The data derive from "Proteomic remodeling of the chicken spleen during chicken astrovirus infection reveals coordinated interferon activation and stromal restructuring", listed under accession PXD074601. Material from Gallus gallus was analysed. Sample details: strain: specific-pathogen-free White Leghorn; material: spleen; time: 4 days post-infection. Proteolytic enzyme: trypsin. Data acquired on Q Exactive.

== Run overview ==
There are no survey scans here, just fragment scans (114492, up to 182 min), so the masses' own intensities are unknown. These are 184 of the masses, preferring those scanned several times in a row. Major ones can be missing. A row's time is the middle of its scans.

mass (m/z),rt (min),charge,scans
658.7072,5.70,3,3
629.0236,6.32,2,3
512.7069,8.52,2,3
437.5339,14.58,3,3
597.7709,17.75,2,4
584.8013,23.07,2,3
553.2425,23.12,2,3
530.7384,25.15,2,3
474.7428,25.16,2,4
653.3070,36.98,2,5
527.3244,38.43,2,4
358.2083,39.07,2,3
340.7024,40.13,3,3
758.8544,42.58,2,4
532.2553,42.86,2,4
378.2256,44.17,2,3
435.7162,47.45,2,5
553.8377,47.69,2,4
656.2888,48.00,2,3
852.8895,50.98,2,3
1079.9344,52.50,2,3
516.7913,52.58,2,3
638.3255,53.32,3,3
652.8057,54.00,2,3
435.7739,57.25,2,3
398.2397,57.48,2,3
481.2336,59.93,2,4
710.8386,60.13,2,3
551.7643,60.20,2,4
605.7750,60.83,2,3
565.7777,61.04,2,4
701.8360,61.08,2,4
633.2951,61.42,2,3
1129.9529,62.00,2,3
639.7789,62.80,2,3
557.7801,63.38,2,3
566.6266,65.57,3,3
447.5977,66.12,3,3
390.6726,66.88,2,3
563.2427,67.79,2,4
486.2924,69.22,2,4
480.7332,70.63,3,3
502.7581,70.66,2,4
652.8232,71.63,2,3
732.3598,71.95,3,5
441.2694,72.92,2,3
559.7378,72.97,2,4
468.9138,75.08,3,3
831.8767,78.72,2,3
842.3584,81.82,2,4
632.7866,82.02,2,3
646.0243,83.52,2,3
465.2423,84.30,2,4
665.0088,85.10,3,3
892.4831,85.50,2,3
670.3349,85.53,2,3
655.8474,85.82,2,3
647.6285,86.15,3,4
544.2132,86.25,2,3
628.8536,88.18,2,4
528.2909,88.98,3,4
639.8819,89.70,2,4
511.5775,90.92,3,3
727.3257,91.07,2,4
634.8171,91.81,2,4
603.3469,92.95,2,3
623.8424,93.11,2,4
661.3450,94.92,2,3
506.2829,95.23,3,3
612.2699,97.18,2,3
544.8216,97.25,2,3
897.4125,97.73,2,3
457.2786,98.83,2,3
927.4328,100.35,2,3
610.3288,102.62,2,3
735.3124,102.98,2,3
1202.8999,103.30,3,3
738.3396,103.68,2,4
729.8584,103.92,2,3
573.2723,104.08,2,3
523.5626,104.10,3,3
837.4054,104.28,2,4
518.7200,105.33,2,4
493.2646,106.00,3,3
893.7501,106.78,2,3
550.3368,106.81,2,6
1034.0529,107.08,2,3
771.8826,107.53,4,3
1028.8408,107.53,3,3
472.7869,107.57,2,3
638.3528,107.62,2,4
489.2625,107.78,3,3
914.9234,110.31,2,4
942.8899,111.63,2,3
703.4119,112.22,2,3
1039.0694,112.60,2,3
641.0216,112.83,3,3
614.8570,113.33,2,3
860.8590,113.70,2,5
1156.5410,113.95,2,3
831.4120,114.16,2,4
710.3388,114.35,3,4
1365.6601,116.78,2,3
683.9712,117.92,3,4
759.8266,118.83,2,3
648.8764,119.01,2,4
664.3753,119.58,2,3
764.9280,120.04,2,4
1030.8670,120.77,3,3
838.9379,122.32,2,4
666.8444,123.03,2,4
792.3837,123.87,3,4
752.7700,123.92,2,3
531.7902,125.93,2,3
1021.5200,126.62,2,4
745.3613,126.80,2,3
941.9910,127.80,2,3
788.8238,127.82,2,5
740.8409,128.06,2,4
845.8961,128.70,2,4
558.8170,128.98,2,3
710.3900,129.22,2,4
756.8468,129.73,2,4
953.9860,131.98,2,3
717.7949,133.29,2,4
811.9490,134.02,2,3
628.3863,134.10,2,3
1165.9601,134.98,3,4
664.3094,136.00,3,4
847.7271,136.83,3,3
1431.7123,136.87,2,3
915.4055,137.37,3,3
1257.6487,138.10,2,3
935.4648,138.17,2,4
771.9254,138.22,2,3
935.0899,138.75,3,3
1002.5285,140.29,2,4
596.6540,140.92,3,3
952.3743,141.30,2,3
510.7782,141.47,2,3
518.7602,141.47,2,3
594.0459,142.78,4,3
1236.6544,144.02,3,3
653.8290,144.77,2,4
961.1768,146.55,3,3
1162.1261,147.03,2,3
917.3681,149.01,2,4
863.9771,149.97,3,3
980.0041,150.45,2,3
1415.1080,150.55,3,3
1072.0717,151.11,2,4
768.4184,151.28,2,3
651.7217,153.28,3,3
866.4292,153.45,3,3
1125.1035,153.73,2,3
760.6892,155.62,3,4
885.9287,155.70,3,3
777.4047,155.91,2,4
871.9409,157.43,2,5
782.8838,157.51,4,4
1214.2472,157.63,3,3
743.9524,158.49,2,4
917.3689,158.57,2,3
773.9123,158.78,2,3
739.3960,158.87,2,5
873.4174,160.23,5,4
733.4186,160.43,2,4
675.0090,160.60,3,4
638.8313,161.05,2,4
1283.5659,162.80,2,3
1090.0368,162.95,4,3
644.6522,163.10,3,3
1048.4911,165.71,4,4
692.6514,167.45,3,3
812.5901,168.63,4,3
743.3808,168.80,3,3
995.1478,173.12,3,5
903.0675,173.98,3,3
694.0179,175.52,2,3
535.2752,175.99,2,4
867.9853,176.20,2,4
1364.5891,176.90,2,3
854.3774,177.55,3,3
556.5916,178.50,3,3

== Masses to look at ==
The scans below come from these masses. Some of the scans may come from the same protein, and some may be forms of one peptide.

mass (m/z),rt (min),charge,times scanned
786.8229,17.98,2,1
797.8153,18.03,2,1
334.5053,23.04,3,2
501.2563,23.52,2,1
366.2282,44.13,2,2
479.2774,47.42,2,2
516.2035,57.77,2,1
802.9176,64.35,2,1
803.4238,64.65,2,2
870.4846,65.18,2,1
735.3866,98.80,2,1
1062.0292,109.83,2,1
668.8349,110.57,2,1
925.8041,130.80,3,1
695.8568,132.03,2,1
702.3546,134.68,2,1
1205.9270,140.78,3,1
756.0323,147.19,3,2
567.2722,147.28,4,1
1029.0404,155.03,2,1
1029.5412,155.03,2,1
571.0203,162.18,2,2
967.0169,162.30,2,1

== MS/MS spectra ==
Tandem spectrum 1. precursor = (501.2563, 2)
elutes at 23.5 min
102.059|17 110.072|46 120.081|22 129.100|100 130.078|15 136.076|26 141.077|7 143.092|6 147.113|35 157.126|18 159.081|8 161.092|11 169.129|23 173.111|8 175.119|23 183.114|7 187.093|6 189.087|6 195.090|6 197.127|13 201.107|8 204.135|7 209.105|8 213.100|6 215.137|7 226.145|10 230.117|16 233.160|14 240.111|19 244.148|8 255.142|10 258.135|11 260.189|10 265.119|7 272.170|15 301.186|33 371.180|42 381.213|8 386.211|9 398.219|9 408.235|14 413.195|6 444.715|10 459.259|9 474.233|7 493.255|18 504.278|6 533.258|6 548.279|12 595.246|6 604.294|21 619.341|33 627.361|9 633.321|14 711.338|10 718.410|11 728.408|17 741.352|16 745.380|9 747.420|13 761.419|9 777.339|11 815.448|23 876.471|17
Marked peaks: 110.072 = Imm-H, 120.081 = Imm-F, 147.113 = y(1)+, 371.180 = y(6)++, 398.219 = b(3)+, 444.715 = y(7)++, 533.258 = y(4)+, 604.294 = y(5)+, 741.352 = y(6)+
Interpretation: LFHAEQEK
Assignment confidence: near certain

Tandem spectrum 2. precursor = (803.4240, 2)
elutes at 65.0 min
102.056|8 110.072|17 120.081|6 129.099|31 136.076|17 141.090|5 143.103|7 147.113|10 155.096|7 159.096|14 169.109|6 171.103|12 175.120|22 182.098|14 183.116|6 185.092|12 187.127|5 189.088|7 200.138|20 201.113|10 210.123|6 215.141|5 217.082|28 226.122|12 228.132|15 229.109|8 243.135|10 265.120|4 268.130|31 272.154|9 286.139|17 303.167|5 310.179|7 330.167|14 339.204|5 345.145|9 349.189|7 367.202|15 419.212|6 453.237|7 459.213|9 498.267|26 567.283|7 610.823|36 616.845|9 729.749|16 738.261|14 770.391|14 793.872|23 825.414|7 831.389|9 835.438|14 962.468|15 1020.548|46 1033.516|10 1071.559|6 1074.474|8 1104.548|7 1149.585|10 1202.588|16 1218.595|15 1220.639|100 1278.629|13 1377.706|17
Marked peaks: 102.056 = Imm-E, 175.120 = y(1)+, 200.138 = a(2)+, 210.123 = b(2)-H2O+, 228.132 = b(2)+, 310.179 = b(3)-NH3+, 339.204 = internal PQL, 453.237 = y(8)-H2O++, 498.267 = y(4)+, 567.283 = b(5)-H2O+, 1020.548 = y(9)+, 1149.585 = y(10)+, 1278.629 = y(11)+, 1377.706 = y(12)+
Interpretation: QVVEEPSPQLPPER selected as M+1
Assignment confidence: very likely

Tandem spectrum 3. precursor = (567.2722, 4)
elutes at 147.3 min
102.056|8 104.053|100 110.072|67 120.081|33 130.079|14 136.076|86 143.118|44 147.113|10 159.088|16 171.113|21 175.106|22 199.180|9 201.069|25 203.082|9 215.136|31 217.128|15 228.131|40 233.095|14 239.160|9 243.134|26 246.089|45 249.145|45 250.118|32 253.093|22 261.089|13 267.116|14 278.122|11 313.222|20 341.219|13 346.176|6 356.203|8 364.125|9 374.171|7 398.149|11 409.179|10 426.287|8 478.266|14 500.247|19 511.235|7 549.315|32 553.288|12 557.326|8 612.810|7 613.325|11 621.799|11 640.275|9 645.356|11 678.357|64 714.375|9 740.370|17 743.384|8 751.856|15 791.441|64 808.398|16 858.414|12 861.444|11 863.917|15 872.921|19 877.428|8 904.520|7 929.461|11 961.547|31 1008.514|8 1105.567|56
Marked peaks: 102.056 = Imm-E, 104.053 = Imm-M, 110.072 = Imm-H, 120.081 = Imm-F, 136.076 = Imm-Y, 147.113 = y(1)+, 246.089 = b(2)+, 374.171 = internal ELM, 398.149 = internal MEH, 500.247 = y(4)+, 511.235 = internal LMEH, 553.288 = y(9)++, 612.810 = y(10)-H2O++, 613.325 = y(5)+, 714.375 = y(6)+, 743.384 = internal PFFTLH, 751.856 = y(12)++, 808.398 = y(13)++, 861.444 = y(7)+, 863.917 = y(14)-H2O++, 872.921 = y(14)++, 929.461 = y(15)++, 1008.514 = y(8)+, 1105.567 = y(9)+
Interpretation: MNYLELMEHPFFTLHDTK
Assignment confidence: near certain

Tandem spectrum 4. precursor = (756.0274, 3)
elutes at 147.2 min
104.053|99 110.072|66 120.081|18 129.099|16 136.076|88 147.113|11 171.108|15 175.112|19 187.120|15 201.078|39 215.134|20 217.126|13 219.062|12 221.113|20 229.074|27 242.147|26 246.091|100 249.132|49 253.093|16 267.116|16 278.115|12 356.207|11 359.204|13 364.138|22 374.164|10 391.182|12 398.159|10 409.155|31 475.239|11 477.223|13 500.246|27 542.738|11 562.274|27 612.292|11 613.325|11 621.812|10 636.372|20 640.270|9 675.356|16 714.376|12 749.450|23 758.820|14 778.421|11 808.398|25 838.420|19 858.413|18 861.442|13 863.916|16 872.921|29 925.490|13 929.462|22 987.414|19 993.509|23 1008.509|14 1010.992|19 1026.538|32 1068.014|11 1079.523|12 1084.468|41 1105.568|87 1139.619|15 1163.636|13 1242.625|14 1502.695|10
Same neutral mass as scan 3, at another charge and at about the same time. Shared peaks include scan 3's y(5)+, y(6)+, y(7)+, y(8)+, y(9)+, y(13)++, y(14)++ and y(15)++.
Marked peaks: 104.053 = Imm-M, 110.072 = Imm-H, 120.081 = Imm-F, 136.076 = Imm-Y, 147.113 = y(1)+, 246.091 = b(2)+, 253.093 = internal HD, 278.115 = internal NY, 409.155 = b(3)+, 500.246 = y(4)+, 613.325 = y(5)+, 621.812 = y(10)++, 714.376 = y(6)+, 808.398 = y(13)++, 861.442 = y(7)+, 863.916 = y(14)-H2O++, 872.921 = y(14)++, 929.462 = y(15)++, 1008.509 = y(8)+, 1010.992 = y(16)++, 1068.014 = y(17)++, 1105.568 = y(9)+, 1242.625 = y(10)+, 1502.695 = y(12)+
Interpretation: MNYLELMEHPFFTLHDTK
Assignment confidence: near certain

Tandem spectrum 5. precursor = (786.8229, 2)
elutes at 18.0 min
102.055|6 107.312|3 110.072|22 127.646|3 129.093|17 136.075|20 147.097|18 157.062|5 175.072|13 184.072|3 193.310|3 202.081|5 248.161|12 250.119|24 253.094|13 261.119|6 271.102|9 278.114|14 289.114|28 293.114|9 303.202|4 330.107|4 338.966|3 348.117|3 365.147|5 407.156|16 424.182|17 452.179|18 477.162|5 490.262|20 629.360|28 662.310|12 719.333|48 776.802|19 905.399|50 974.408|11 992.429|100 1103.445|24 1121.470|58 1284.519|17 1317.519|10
Marked peaks: 102.055 = Imm-E, 136.075 = Imm-Y, 157.062 = b(2)-H2O+, 175.072 = b(2)+, 184.072 = internal SN-H2O, 202.081 = internal SN, 248.161 = y(2)+, 250.119 = internal NY-CO, 261.119 = a(3)+, 271.102 = b(3)-H2O+, 278.114 = internal NY, 289.114 = b(3)+, 293.114 = internal YE, 365.147 = internal SNY, 407.156 = internal NYE, 424.182 = a(4)+, 452.179 = b(4)+, 490.262 = y(4)+, 662.310 = y(6)+, 719.333 = y(7)+, 905.399 = y(9)+, 992.429 = y(10)+, 1121.470 = y(11)+
Interpretation: SSNYESGEGGDNQTK
Assignment confidence: near certain

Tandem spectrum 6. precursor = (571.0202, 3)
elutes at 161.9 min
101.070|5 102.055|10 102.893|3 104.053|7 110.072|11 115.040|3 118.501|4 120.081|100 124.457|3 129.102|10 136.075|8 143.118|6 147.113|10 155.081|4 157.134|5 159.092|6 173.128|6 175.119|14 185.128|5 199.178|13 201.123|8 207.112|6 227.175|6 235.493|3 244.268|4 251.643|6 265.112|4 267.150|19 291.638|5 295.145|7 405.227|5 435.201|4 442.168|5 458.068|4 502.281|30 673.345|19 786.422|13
Marked peaks: nothing assigned
Interpretation: no reliable match

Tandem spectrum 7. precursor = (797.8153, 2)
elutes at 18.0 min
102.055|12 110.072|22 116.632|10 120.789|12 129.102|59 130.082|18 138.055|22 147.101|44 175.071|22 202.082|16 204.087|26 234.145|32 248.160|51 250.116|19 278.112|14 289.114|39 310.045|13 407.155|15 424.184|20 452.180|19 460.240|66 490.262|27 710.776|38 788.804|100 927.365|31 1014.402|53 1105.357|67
Against scan 5, this peptide measures about 21.98 Da heavier. Shared peaks include scan 5's b(2)+, b(3)+, b(4)+, y(2)+ and y(4)+. Moved by the same mass: that scan's y(9)+ to 927.365, y(10)+ to 1014.402.
Marked peaks: 102.055 = Imm-E, 129.102 = y(1)-H2O+, 175.071 = b(2)+, 202.082 = internal SN, 248.160 = y(2)+, 250.116 = internal NY-CO, 278.112 = internal NY, 289.114 = b(3)+, 407.155 = internal NYE, 424.184 = a(4)+, 452.180 = b(4)+, 490.262 = y(4)+, 710.776 = y(13)++, 788.804 = precursor-H2O++, 927.365 = y(9)+, 1014.402 = y(10)+, 1105.357 = b(11)+
Interpretation: SSNYESGEGGDNQTK plus a sodium ion in place of a proton (+21.982 Da), site not determined
Assignment confidence: very likely

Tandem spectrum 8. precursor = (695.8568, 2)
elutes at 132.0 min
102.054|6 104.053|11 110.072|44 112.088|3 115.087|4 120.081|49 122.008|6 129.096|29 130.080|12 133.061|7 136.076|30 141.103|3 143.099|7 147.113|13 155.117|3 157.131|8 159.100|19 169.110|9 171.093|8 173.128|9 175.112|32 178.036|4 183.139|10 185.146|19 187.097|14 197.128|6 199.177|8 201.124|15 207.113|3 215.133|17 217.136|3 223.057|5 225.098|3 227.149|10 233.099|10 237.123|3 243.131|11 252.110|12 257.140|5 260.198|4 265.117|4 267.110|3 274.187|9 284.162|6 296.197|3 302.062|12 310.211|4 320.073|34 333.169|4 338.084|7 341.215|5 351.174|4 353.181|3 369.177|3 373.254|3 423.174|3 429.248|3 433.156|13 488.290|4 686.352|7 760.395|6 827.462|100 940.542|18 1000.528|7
Marked peaks: 102.054 = Imm-E, 112.088 = Imm-R-NH3, 122.008 = a(1)+, 223.057 = a(2)+, 274.187 = y(2)+, 320.073 = b(3)-H2O+, 338.084 = b(3)+, 373.254 = y(3)+, 433.156 = b(4)-H2O+, 488.290 = y(4)+, 827.462 = y(7)+, 940.542 = y(8)+
Interpretation: C(+45.99)TSLLPLEDVVR
Assignment confidence: near certain

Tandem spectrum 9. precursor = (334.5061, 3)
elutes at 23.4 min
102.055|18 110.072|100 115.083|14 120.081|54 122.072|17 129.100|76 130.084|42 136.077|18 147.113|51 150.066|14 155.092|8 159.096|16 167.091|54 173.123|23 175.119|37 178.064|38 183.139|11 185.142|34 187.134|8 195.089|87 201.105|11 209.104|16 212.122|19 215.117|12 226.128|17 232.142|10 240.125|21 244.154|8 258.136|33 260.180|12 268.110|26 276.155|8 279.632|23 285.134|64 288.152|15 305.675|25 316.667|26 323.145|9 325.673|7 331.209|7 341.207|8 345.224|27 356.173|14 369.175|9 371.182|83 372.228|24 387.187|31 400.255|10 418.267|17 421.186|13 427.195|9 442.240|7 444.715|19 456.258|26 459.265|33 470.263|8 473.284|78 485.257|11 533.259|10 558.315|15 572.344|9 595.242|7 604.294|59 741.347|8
Same neutral mass as scan 1, in a different charge state and at about the same time. Recurring here: scan 1's y(1)+, y(4)+, y(5)+, y(6)+, y(6)++ and y(7)++.
Marked peaks: 102.055 = Imm-E, 110.072 = Imm-H, 120.081 = Imm-F, 130.084 = y(1)-NH3+, 147.113 = y(1)+, 226.128 = b(4)-H2O++, 276.155 = y(2)+, 356.173 = internal FHA, 371.182 = y(6)++, 387.187 = y(3)-NH3+, 444.715 = y(7)++, 533.259 = y(4)+, 604.294 = y(5)+, 741.347 = y(6)+
Interpretation: LFHAEQEK
Assignment confidence: near certain

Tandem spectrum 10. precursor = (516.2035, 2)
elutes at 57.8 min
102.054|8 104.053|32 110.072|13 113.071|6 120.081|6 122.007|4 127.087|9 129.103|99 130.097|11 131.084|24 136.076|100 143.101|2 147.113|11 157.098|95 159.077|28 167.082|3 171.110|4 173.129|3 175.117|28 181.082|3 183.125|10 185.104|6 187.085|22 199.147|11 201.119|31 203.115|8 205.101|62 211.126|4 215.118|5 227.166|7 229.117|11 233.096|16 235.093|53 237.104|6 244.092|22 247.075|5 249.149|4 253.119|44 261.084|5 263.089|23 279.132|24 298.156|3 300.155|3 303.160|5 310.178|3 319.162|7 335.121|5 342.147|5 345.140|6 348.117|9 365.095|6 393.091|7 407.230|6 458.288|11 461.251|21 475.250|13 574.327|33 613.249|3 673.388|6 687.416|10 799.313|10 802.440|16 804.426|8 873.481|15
Marked peaks: 104.053 = Imm-M, 136.076 = Imm-Y, 205.101 = a(2)+, 233.096 = b(2)+, 244.092 = internal DAG, 279.132 = y(2)+, 335.121 = internal GC(+45.99)K, 393.091 = internal DAGC(+45.99), 407.230 = y(3)+, 613.249 = y(5)+, 799.313 = y(7)+
Interpretation: TMDAGC(+45.99)KPY
Assignment confidence: likely

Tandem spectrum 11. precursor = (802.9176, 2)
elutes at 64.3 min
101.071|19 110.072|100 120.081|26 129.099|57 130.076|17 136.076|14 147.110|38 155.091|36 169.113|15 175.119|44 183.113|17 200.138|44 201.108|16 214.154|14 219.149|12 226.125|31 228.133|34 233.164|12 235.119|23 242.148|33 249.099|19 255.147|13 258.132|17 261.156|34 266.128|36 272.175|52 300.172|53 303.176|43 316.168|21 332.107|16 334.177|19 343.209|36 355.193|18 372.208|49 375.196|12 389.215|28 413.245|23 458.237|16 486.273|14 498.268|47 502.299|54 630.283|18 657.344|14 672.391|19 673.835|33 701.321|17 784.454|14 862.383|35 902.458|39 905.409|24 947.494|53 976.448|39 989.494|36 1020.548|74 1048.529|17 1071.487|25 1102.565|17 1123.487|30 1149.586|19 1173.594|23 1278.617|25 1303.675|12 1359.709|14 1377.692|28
Marked peaks: 101.071 = a(1)+, 175.119 = y(1)+, 200.138 = a(2)+, 228.133 = b(2)+, 498.268 = y(4)+, 1020.548 = y(9)+, 1149.586 = y(10)+, 1278.617 = y(11)+, 1359.709 = y(12)-H2O+, 1377.692 = y(12)+
Interpretation: QVVEEPSPQLPPER
Assignment confidence: very likely

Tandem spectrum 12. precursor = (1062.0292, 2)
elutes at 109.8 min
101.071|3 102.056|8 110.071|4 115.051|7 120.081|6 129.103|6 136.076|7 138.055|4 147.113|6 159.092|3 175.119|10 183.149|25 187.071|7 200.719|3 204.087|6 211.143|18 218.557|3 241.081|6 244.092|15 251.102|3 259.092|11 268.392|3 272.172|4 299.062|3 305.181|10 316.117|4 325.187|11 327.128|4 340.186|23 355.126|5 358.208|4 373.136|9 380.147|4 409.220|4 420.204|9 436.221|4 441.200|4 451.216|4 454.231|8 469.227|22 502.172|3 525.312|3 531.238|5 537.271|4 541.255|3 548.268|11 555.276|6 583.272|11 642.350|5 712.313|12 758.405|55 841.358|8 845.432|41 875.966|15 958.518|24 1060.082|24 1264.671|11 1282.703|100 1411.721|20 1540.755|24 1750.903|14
Marked peaks: 101.071 = Imm-Q, 102.056 = Imm-E, 115.051 = b(2)+, 129.103 = y(1)-H2O+, 147.113 = y(1)+, 183.149 = internal PI-CO, 187.071 = internal GE, 211.143 = internal PI, 241.081 = internal EE-H2O, 244.092 = b(3)+, 259.092 = internal EE, 305.181 = y(3)+, 325.187 = internal PNI, 340.186 = internal EPI, 355.126 = b(4)-H2O+, 373.136 = b(4)+, 420.204 = y(4)+, 454.231 = internal EPNI, 469.227 = internal EEPI, 531.238 = y(5)-NH3+, 548.268 = y(5)+, 555.276 = a(6)+, 583.272 = b(6)+, 712.313 = b(7)+, 758.405 = y(7)+, 841.358 = b(8)+, 845.432 = y(8)+, 875.966 = y(16)++, 958.518 = y(9)+, 1282.703 = y(12)+, 1750.903 = y(16)+
Interpretation: GGEEPIEEPNILSPIQDGTK
Assignment confidence: near certain

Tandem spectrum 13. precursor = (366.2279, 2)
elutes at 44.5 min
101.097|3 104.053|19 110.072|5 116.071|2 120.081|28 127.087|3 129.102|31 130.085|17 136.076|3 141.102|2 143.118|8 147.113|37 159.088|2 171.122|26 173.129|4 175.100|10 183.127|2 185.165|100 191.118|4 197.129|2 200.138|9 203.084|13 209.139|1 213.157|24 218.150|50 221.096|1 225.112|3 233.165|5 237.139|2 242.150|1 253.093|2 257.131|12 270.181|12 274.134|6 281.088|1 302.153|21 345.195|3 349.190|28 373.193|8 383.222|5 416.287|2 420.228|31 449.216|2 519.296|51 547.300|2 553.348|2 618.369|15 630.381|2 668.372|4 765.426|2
Marked peaks: 104.053 = Imm-M, 129.102 = y(1)-H2O+, 130.085 = y(1)-NH3+, 147.113 = y(1)+, 185.165 = a(2)+, 200.138 = y(2)-H2O+, 203.084 = internal AM, 218.150 = y(2)+, 270.181 = internal VVA, 302.153 = internal VAM, 349.190 = y(3)+, 373.193 = internal VAMA, 420.228 = y(4)+, 519.296 = y(5)+, 618.369 = y(6)+
Interpretation: LVVAMAK
Assignment confidence: near certain

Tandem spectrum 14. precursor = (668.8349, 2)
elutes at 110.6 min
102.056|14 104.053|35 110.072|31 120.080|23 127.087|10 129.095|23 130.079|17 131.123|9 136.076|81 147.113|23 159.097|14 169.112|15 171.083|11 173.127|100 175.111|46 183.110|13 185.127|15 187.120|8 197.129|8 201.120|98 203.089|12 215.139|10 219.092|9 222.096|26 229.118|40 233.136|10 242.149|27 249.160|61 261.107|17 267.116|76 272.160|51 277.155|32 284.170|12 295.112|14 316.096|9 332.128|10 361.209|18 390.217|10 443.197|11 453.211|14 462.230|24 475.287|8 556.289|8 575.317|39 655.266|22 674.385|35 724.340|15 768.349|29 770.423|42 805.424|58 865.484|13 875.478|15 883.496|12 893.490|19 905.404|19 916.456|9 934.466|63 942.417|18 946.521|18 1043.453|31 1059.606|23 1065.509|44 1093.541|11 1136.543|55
Marked peaks: 102.056 = Imm-E, 104.053 = Imm-M, 173.127 = a(2)+, 183.110 = b(2)-H2O+, 272.160 = b(3)+, 332.128 = internal AME, 462.230 = y(4)+, 575.317 = y(5)+, 674.385 = y(6)+, 805.424 = y(7)+, 916.456 = y(8)-H2O+, 934.466 = y(8)+, 1065.509 = y(9)+, 1136.543 = y(10)+
Interpretation: SLAMEMVLTGER
Assignment confidence: near certain

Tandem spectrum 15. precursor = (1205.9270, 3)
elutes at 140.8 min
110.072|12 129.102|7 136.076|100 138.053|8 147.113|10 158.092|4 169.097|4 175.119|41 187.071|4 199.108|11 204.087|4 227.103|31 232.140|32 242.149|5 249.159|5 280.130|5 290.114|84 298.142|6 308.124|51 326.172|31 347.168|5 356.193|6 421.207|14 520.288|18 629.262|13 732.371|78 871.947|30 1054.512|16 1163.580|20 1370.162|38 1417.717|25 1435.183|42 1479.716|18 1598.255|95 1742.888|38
Marked peaks: 136.076 = Imm-Y, 158.092 = y(1)-NH3+, 175.119 = y(1)+, 199.108 = internal PE-CO, 227.103 = internal PE, 242.149 = internal QI, 280.130 = a(3)+, 290.114 = b(3)-H2O+, 308.124 = b(3)+, 356.193 = internal NQI, 421.207 = b(4)+, 520.288 = y(4)+, 732.371 = y(6)+, 871.947 = y(15)++, 1163.580 = y(20)++, 1370.162 = y(25)++, 1417.717 = y(12)+, 1598.255 = y(29)++, 1742.888 = y(15)+
Interpretation: GSYLPEVMGDGLANQINNPEVEVDITKPDMTIR
Assignment confidence: very likely

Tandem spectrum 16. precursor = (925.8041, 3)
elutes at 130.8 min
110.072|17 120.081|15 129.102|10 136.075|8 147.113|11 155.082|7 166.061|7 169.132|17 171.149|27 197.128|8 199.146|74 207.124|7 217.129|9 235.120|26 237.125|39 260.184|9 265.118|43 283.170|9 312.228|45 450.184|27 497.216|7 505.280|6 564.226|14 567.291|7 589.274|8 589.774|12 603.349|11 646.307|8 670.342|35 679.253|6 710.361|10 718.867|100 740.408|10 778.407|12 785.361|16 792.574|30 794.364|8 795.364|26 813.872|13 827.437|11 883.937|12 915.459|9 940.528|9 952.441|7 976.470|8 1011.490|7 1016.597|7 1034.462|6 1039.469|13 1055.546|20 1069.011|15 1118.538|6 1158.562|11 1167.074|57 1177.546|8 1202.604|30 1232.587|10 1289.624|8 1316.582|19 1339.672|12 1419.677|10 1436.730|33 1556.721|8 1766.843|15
Marked peaks: 110.072 = Imm-H, 129.102 = y(1)-H2O+, 147.113 = y(1)+, 171.149 = a(2)+, 199.146 = b(2)+, 312.228 = b(3)+, 450.184 = y(4)+, 564.226 = y(5)+, 567.291 = internal PVNAGQ, 679.253 = y(6)+, 883.937 = y(16)++, 976.470 = y(18)++, 1034.462 = y(9)+, 1069.011 = y(20)++, 1118.538 = y(21)++, 1158.562 = y(22)-NH3++, 1167.074 = y(22)++, 1232.587 = y(23)++, 1556.721 = y(14)+, 1766.843 = y(16)+
Interpretation: VVLMPVNAGQPLHASNIELLDNPGC(+45.99)K
Assignment confidence: near certain

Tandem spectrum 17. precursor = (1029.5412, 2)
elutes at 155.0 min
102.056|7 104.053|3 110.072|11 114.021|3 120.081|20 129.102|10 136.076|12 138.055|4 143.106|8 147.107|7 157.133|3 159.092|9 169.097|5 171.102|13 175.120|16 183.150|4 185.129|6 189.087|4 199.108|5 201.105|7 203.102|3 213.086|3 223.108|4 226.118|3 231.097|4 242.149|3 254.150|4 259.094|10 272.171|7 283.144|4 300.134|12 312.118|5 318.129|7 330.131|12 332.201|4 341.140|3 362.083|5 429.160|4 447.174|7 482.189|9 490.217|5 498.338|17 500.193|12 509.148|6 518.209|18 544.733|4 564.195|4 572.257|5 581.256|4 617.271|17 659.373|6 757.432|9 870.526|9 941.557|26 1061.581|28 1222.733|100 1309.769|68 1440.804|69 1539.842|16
Marked peaks: 102.056 = Imm-E, 104.053 = Imm-M, 157.133 = internal AI-CO, 169.097 = internal PA, 175.120 = y(1)+, 185.129 = internal AI, 189.087 = b(2)+, 203.102 = internal TE-CO, 213.086 = internal TE-H2O, 226.118 = internal QP, 231.097 = internal TE, 259.094 = internal EE, 312.118 = internal EEA-H2O, 318.129 = b(3)+, 330.131 = internal EEA, 429.160 = b(4)-H2O+, 447.174 = b(4)+, 490.217 = a(5)+, 498.338 = y(4)+, 500.193 = b(5)-H2O+, 518.209 = b(5)+, 617.271 = b(6)+, 757.432 = y(6)+, 870.526 = y(7)+, 941.557 = y(8)+, 1222.733 = y(11)+, 1309.769 = y(12)+, 1440.804 = y(13)+
Interpretation: STEEAVMSPAIAIMQPILR selected as M+1
Assignment confidence: near certain

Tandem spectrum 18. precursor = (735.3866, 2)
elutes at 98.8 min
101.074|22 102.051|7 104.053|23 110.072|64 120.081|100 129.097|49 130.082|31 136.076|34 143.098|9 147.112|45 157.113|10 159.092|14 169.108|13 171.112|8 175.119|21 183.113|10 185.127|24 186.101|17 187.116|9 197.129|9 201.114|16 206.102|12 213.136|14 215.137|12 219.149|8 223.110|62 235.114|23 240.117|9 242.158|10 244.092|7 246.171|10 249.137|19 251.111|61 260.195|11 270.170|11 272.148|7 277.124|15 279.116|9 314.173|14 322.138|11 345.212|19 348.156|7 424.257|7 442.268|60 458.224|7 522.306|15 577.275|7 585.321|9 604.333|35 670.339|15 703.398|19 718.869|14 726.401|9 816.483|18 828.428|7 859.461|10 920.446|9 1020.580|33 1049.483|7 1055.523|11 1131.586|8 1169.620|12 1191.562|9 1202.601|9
Marked peaks: 120.081 = Imm-F, 136.076 = Imm-Y, 147.112 = y(1)+, 223.110 = a(2)+, 314.173 = internal DVV, 322.138 = b(3)+, 442.268 = y(4)-H2O+, 604.333 = y(6)+, 703.398 = y(7)+, 816.483 = y(8)+, 1020.580 = y(10)+, 1131.586 = y(11)-NH3+
Interpretation: SYAQGFLVGSDVVK
Assignment confidence: very likely

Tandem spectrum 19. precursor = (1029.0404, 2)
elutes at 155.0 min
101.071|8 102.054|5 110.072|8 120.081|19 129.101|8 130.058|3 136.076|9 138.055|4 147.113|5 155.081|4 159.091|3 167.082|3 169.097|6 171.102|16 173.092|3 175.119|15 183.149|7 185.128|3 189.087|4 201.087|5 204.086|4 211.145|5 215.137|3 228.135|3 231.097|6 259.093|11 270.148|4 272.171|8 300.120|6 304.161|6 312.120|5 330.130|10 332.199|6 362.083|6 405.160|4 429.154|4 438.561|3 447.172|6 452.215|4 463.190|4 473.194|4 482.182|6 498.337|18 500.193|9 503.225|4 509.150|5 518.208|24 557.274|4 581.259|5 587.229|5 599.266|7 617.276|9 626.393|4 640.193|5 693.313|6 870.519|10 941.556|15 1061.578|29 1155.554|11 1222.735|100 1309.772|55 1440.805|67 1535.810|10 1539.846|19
Marked peaks: 101.071 = Imm-Q, 102.054 = Imm-E, 169.097 = internal PA, 173.092 = internal EA-CO, 175.119 = y(1)+, 183.149 = internal PI-CO, 185.128 = internal AI, 189.087 = b(2)+, 201.087 = internal EA, 211.145 = internal PI, 231.097 = internal TE, 259.093 = internal EE, 300.120 = b(3)-H2O+, 312.120 = internal EEA-H2O, 330.130 = internal EEA, 429.154 = b(4)-H2O+, 447.172 = b(4)+, 498.337 = y(4)+, 500.193 = b(5)-H2O+, 518.208 = b(5)+, 599.266 = b(6)-H2O+, 617.276 = b(6)+, 626.393 = y(5)+, 870.519 = y(7)+, 941.556 = y(8)+, 1222.735 = y(11)+, 1309.772 = y(12)+, 1440.805 = y(13)+
Interpretation: STEEAVMSPAIAIMQPILR
Assignment confidence: near certain

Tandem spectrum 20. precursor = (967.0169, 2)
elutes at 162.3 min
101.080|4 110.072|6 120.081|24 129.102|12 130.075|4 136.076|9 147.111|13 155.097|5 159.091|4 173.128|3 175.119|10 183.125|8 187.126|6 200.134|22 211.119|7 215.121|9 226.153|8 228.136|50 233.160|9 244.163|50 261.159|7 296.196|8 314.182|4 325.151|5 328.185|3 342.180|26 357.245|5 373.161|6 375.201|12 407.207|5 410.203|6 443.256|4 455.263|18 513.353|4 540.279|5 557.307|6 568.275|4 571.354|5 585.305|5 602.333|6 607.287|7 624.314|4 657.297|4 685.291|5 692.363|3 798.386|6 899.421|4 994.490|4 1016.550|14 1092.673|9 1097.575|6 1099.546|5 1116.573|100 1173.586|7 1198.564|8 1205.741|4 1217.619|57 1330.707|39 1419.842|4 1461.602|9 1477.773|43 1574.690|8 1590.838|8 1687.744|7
Marked peaks: 120.081 = Imm-F, 175.119 = y(1)+, 228.136 = b(2)+, 261.159 = internal LF, 314.182 = a(3)+, 325.151 = b(3)-NH3+, 342.180 = b(3)+, 375.201 = internal NLF, 407.207 = y(3)+, 455.263 = b(4)+, 585.305 = b(5)-NH3+, 602.333 = b(5)+, 607.287 = y(5)+, 1099.546 = y(10)-NH3+, 1116.573 = y(10)+, 1217.619 = y(11)+, 1330.707 = y(12)+, 1477.773 = y(13)+
Interpretation: NLNLFLTPGLLEAETMR selected as M+1
Assignment confidence: near certain

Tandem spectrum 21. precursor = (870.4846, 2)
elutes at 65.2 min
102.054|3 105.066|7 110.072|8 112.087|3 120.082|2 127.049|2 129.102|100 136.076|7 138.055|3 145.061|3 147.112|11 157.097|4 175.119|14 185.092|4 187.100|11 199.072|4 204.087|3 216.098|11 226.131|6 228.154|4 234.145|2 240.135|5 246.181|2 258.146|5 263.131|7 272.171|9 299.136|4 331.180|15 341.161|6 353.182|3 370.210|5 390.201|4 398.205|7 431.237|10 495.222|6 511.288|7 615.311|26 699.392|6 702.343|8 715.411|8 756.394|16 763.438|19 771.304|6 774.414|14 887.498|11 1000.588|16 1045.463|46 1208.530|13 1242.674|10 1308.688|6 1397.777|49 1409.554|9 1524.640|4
Marked peaks: 129.102 = y(1)-H2O+, 147.112 = y(1)+, 246.181 = y(2)+, 299.136 = internal PSN, 398.205 = internal PSNV, 511.288 = internal PSNVL, 699.392 = y(13)++, 756.394 = y(7)-H2O+, 763.438 = y(14)++, 774.414 = y(7)+, 887.498 = y(8)+, 1000.588 = y(9)+, 1397.777 = y(13)+
Interpretation: DVKPSNVLINTQGQVK
Assignment confidence: very likely

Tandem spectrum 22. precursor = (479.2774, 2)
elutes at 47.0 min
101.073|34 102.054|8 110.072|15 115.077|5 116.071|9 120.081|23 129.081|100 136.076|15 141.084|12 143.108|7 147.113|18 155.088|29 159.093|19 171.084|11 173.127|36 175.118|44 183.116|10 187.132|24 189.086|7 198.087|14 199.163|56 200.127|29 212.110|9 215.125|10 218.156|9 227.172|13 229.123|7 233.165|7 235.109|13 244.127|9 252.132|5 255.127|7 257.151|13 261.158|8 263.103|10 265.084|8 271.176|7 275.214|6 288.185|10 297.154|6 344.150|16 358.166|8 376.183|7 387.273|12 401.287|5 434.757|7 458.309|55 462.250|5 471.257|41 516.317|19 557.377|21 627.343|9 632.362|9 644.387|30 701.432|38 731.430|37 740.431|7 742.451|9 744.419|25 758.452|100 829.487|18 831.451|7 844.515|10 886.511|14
Marked peaks: 101.073 = a(2)+, 175.118 = y(1)+, 244.127 = internal GSV, 271.176 = y(2)-NH3+, 401.287 = y(3)+, 434.757 = y(10)-H2O++, 458.309 = y(4)+, 557.377 = y(5)+, 701.432 = y(7)+, 758.452 = y(8)+, 829.487 = y(9)+, 886.511 = y(10)+
Interpretation: AGAGGSVGLIR
Assignment confidence: near certain

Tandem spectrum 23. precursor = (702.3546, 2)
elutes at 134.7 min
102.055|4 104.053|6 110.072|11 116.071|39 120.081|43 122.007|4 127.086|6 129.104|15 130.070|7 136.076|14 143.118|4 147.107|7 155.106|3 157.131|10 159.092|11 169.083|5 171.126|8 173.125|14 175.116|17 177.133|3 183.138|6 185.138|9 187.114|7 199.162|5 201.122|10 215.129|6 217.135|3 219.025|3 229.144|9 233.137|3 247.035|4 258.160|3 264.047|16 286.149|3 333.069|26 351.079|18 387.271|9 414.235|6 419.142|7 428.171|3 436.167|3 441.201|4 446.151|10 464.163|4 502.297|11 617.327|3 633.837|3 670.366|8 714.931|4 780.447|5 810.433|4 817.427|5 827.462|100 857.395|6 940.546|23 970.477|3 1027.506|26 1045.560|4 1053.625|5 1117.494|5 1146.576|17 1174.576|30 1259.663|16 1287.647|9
Marked peaks: 122.007 = a(1)+, 175.116 = y(1)+, 264.047 = b(2)+, 333.069 = b(3)-H2O+, 351.079 = b(3)+, 387.271 = y(3)+, 414.235 = y(7)++, 436.167 = a(4)+, 441.201 = internal PLDD, 446.151 = b(4)-H2O+, 464.163 = b(4)+, 502.297 = y(4)+, 617.327 = y(5)+, 810.433 = y(7)-NH3+, 827.462 = y(7)+, 940.546 = y(8)+, 1053.625 = y(9)+
Interpretation: C(+45.99)NSLLPLDDIVR
Assignment confidence: near certain

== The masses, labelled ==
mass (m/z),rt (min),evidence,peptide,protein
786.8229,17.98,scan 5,SSNYESGEGGDNQTK,ITPR2
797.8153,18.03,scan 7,"SSNYESGEGGDNQTK plus a sodium ion in place of a proton (+21.982 Da), site not determined",ITPR2
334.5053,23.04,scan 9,LFHAEQEK,ITPR2
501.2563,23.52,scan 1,LFHAEQEK,ITPR2
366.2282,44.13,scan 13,LVVAMAK,ECHS1
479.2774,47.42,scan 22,AGAGGSVGLIR,ECHS1
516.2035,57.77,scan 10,TMDAGC(+45.99)KPY (uncertain),"MAP2K3, if the peptide is right"
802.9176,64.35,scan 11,QVVEEPSPQLPPER,MAP2K3
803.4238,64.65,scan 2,QVVEEPSPQLPPER selected as M+1,MAP2K3
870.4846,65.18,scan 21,DVKPSNVLINTQGQVK,a variant or close relative of MAP2K3
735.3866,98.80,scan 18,SYAQGFLVGSDVVK,GPC1
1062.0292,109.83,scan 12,GGEEPIEEPNILSPIQDGTK,ITPR2
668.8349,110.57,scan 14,SLAMEMVLTGER,ECHS1
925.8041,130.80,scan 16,VVLMPVNAGQPLHASNIELLDNPGC(+45.99)K,ITPR2
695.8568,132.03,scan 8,C(+45.99)TSLLPLEDVVR,a variant or close relative of ITPR2
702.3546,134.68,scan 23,C(+45.99)NSLLPLDDIVR,ITPR2
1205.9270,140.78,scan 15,GSYLPEVMGDGLANQINNPEVEVDITKPDMTIR,GPC1
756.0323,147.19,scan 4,MNYLELMEHPFFTLHDTK,MAP2K3
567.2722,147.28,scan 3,MNYLELMEHPFFTLHDTK,MAP2K3
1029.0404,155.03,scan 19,STEEAVMSPAIAIMQPILR,ITPR2
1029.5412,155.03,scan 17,STEEAVMSPAIAIMQPILR selected as M+1,ITPR2
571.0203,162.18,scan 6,unknown,-
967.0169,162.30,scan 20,NLNLFLTPGLLEAETMR selected as M+1,ITPR2

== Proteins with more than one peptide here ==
- Scans 1, 5, 7, 8, 9, 12, 16, 17, 19, 20 and 23: 8 peptides of Inositol 1,4,5-trisphosphate receptor (ITPR2, F1P1X4) or of its close relatives.
- Scans 2, 3, 4, 11 and 21: 3 peptides of mitogen-activated protein kinase kinase (MAP2K3, A0A8V0ZIQ5) or of its close relatives. Scan 10 may belong here too.
- Scans 13, 14 and 22: 3 peptides of Enoyl-CoA hydratase, mitochondrial (ECHS1, A0A8V0ZRA3). These scans cover residues 52-62, 174-185 and 245-251 of its 348 residues.
- Scans 15 and 18: 2 peptides of Glypican-1 (GPC1, A0A8V0ZS88). These scans cover residues 237-250 and 437-469 of its 568 residues.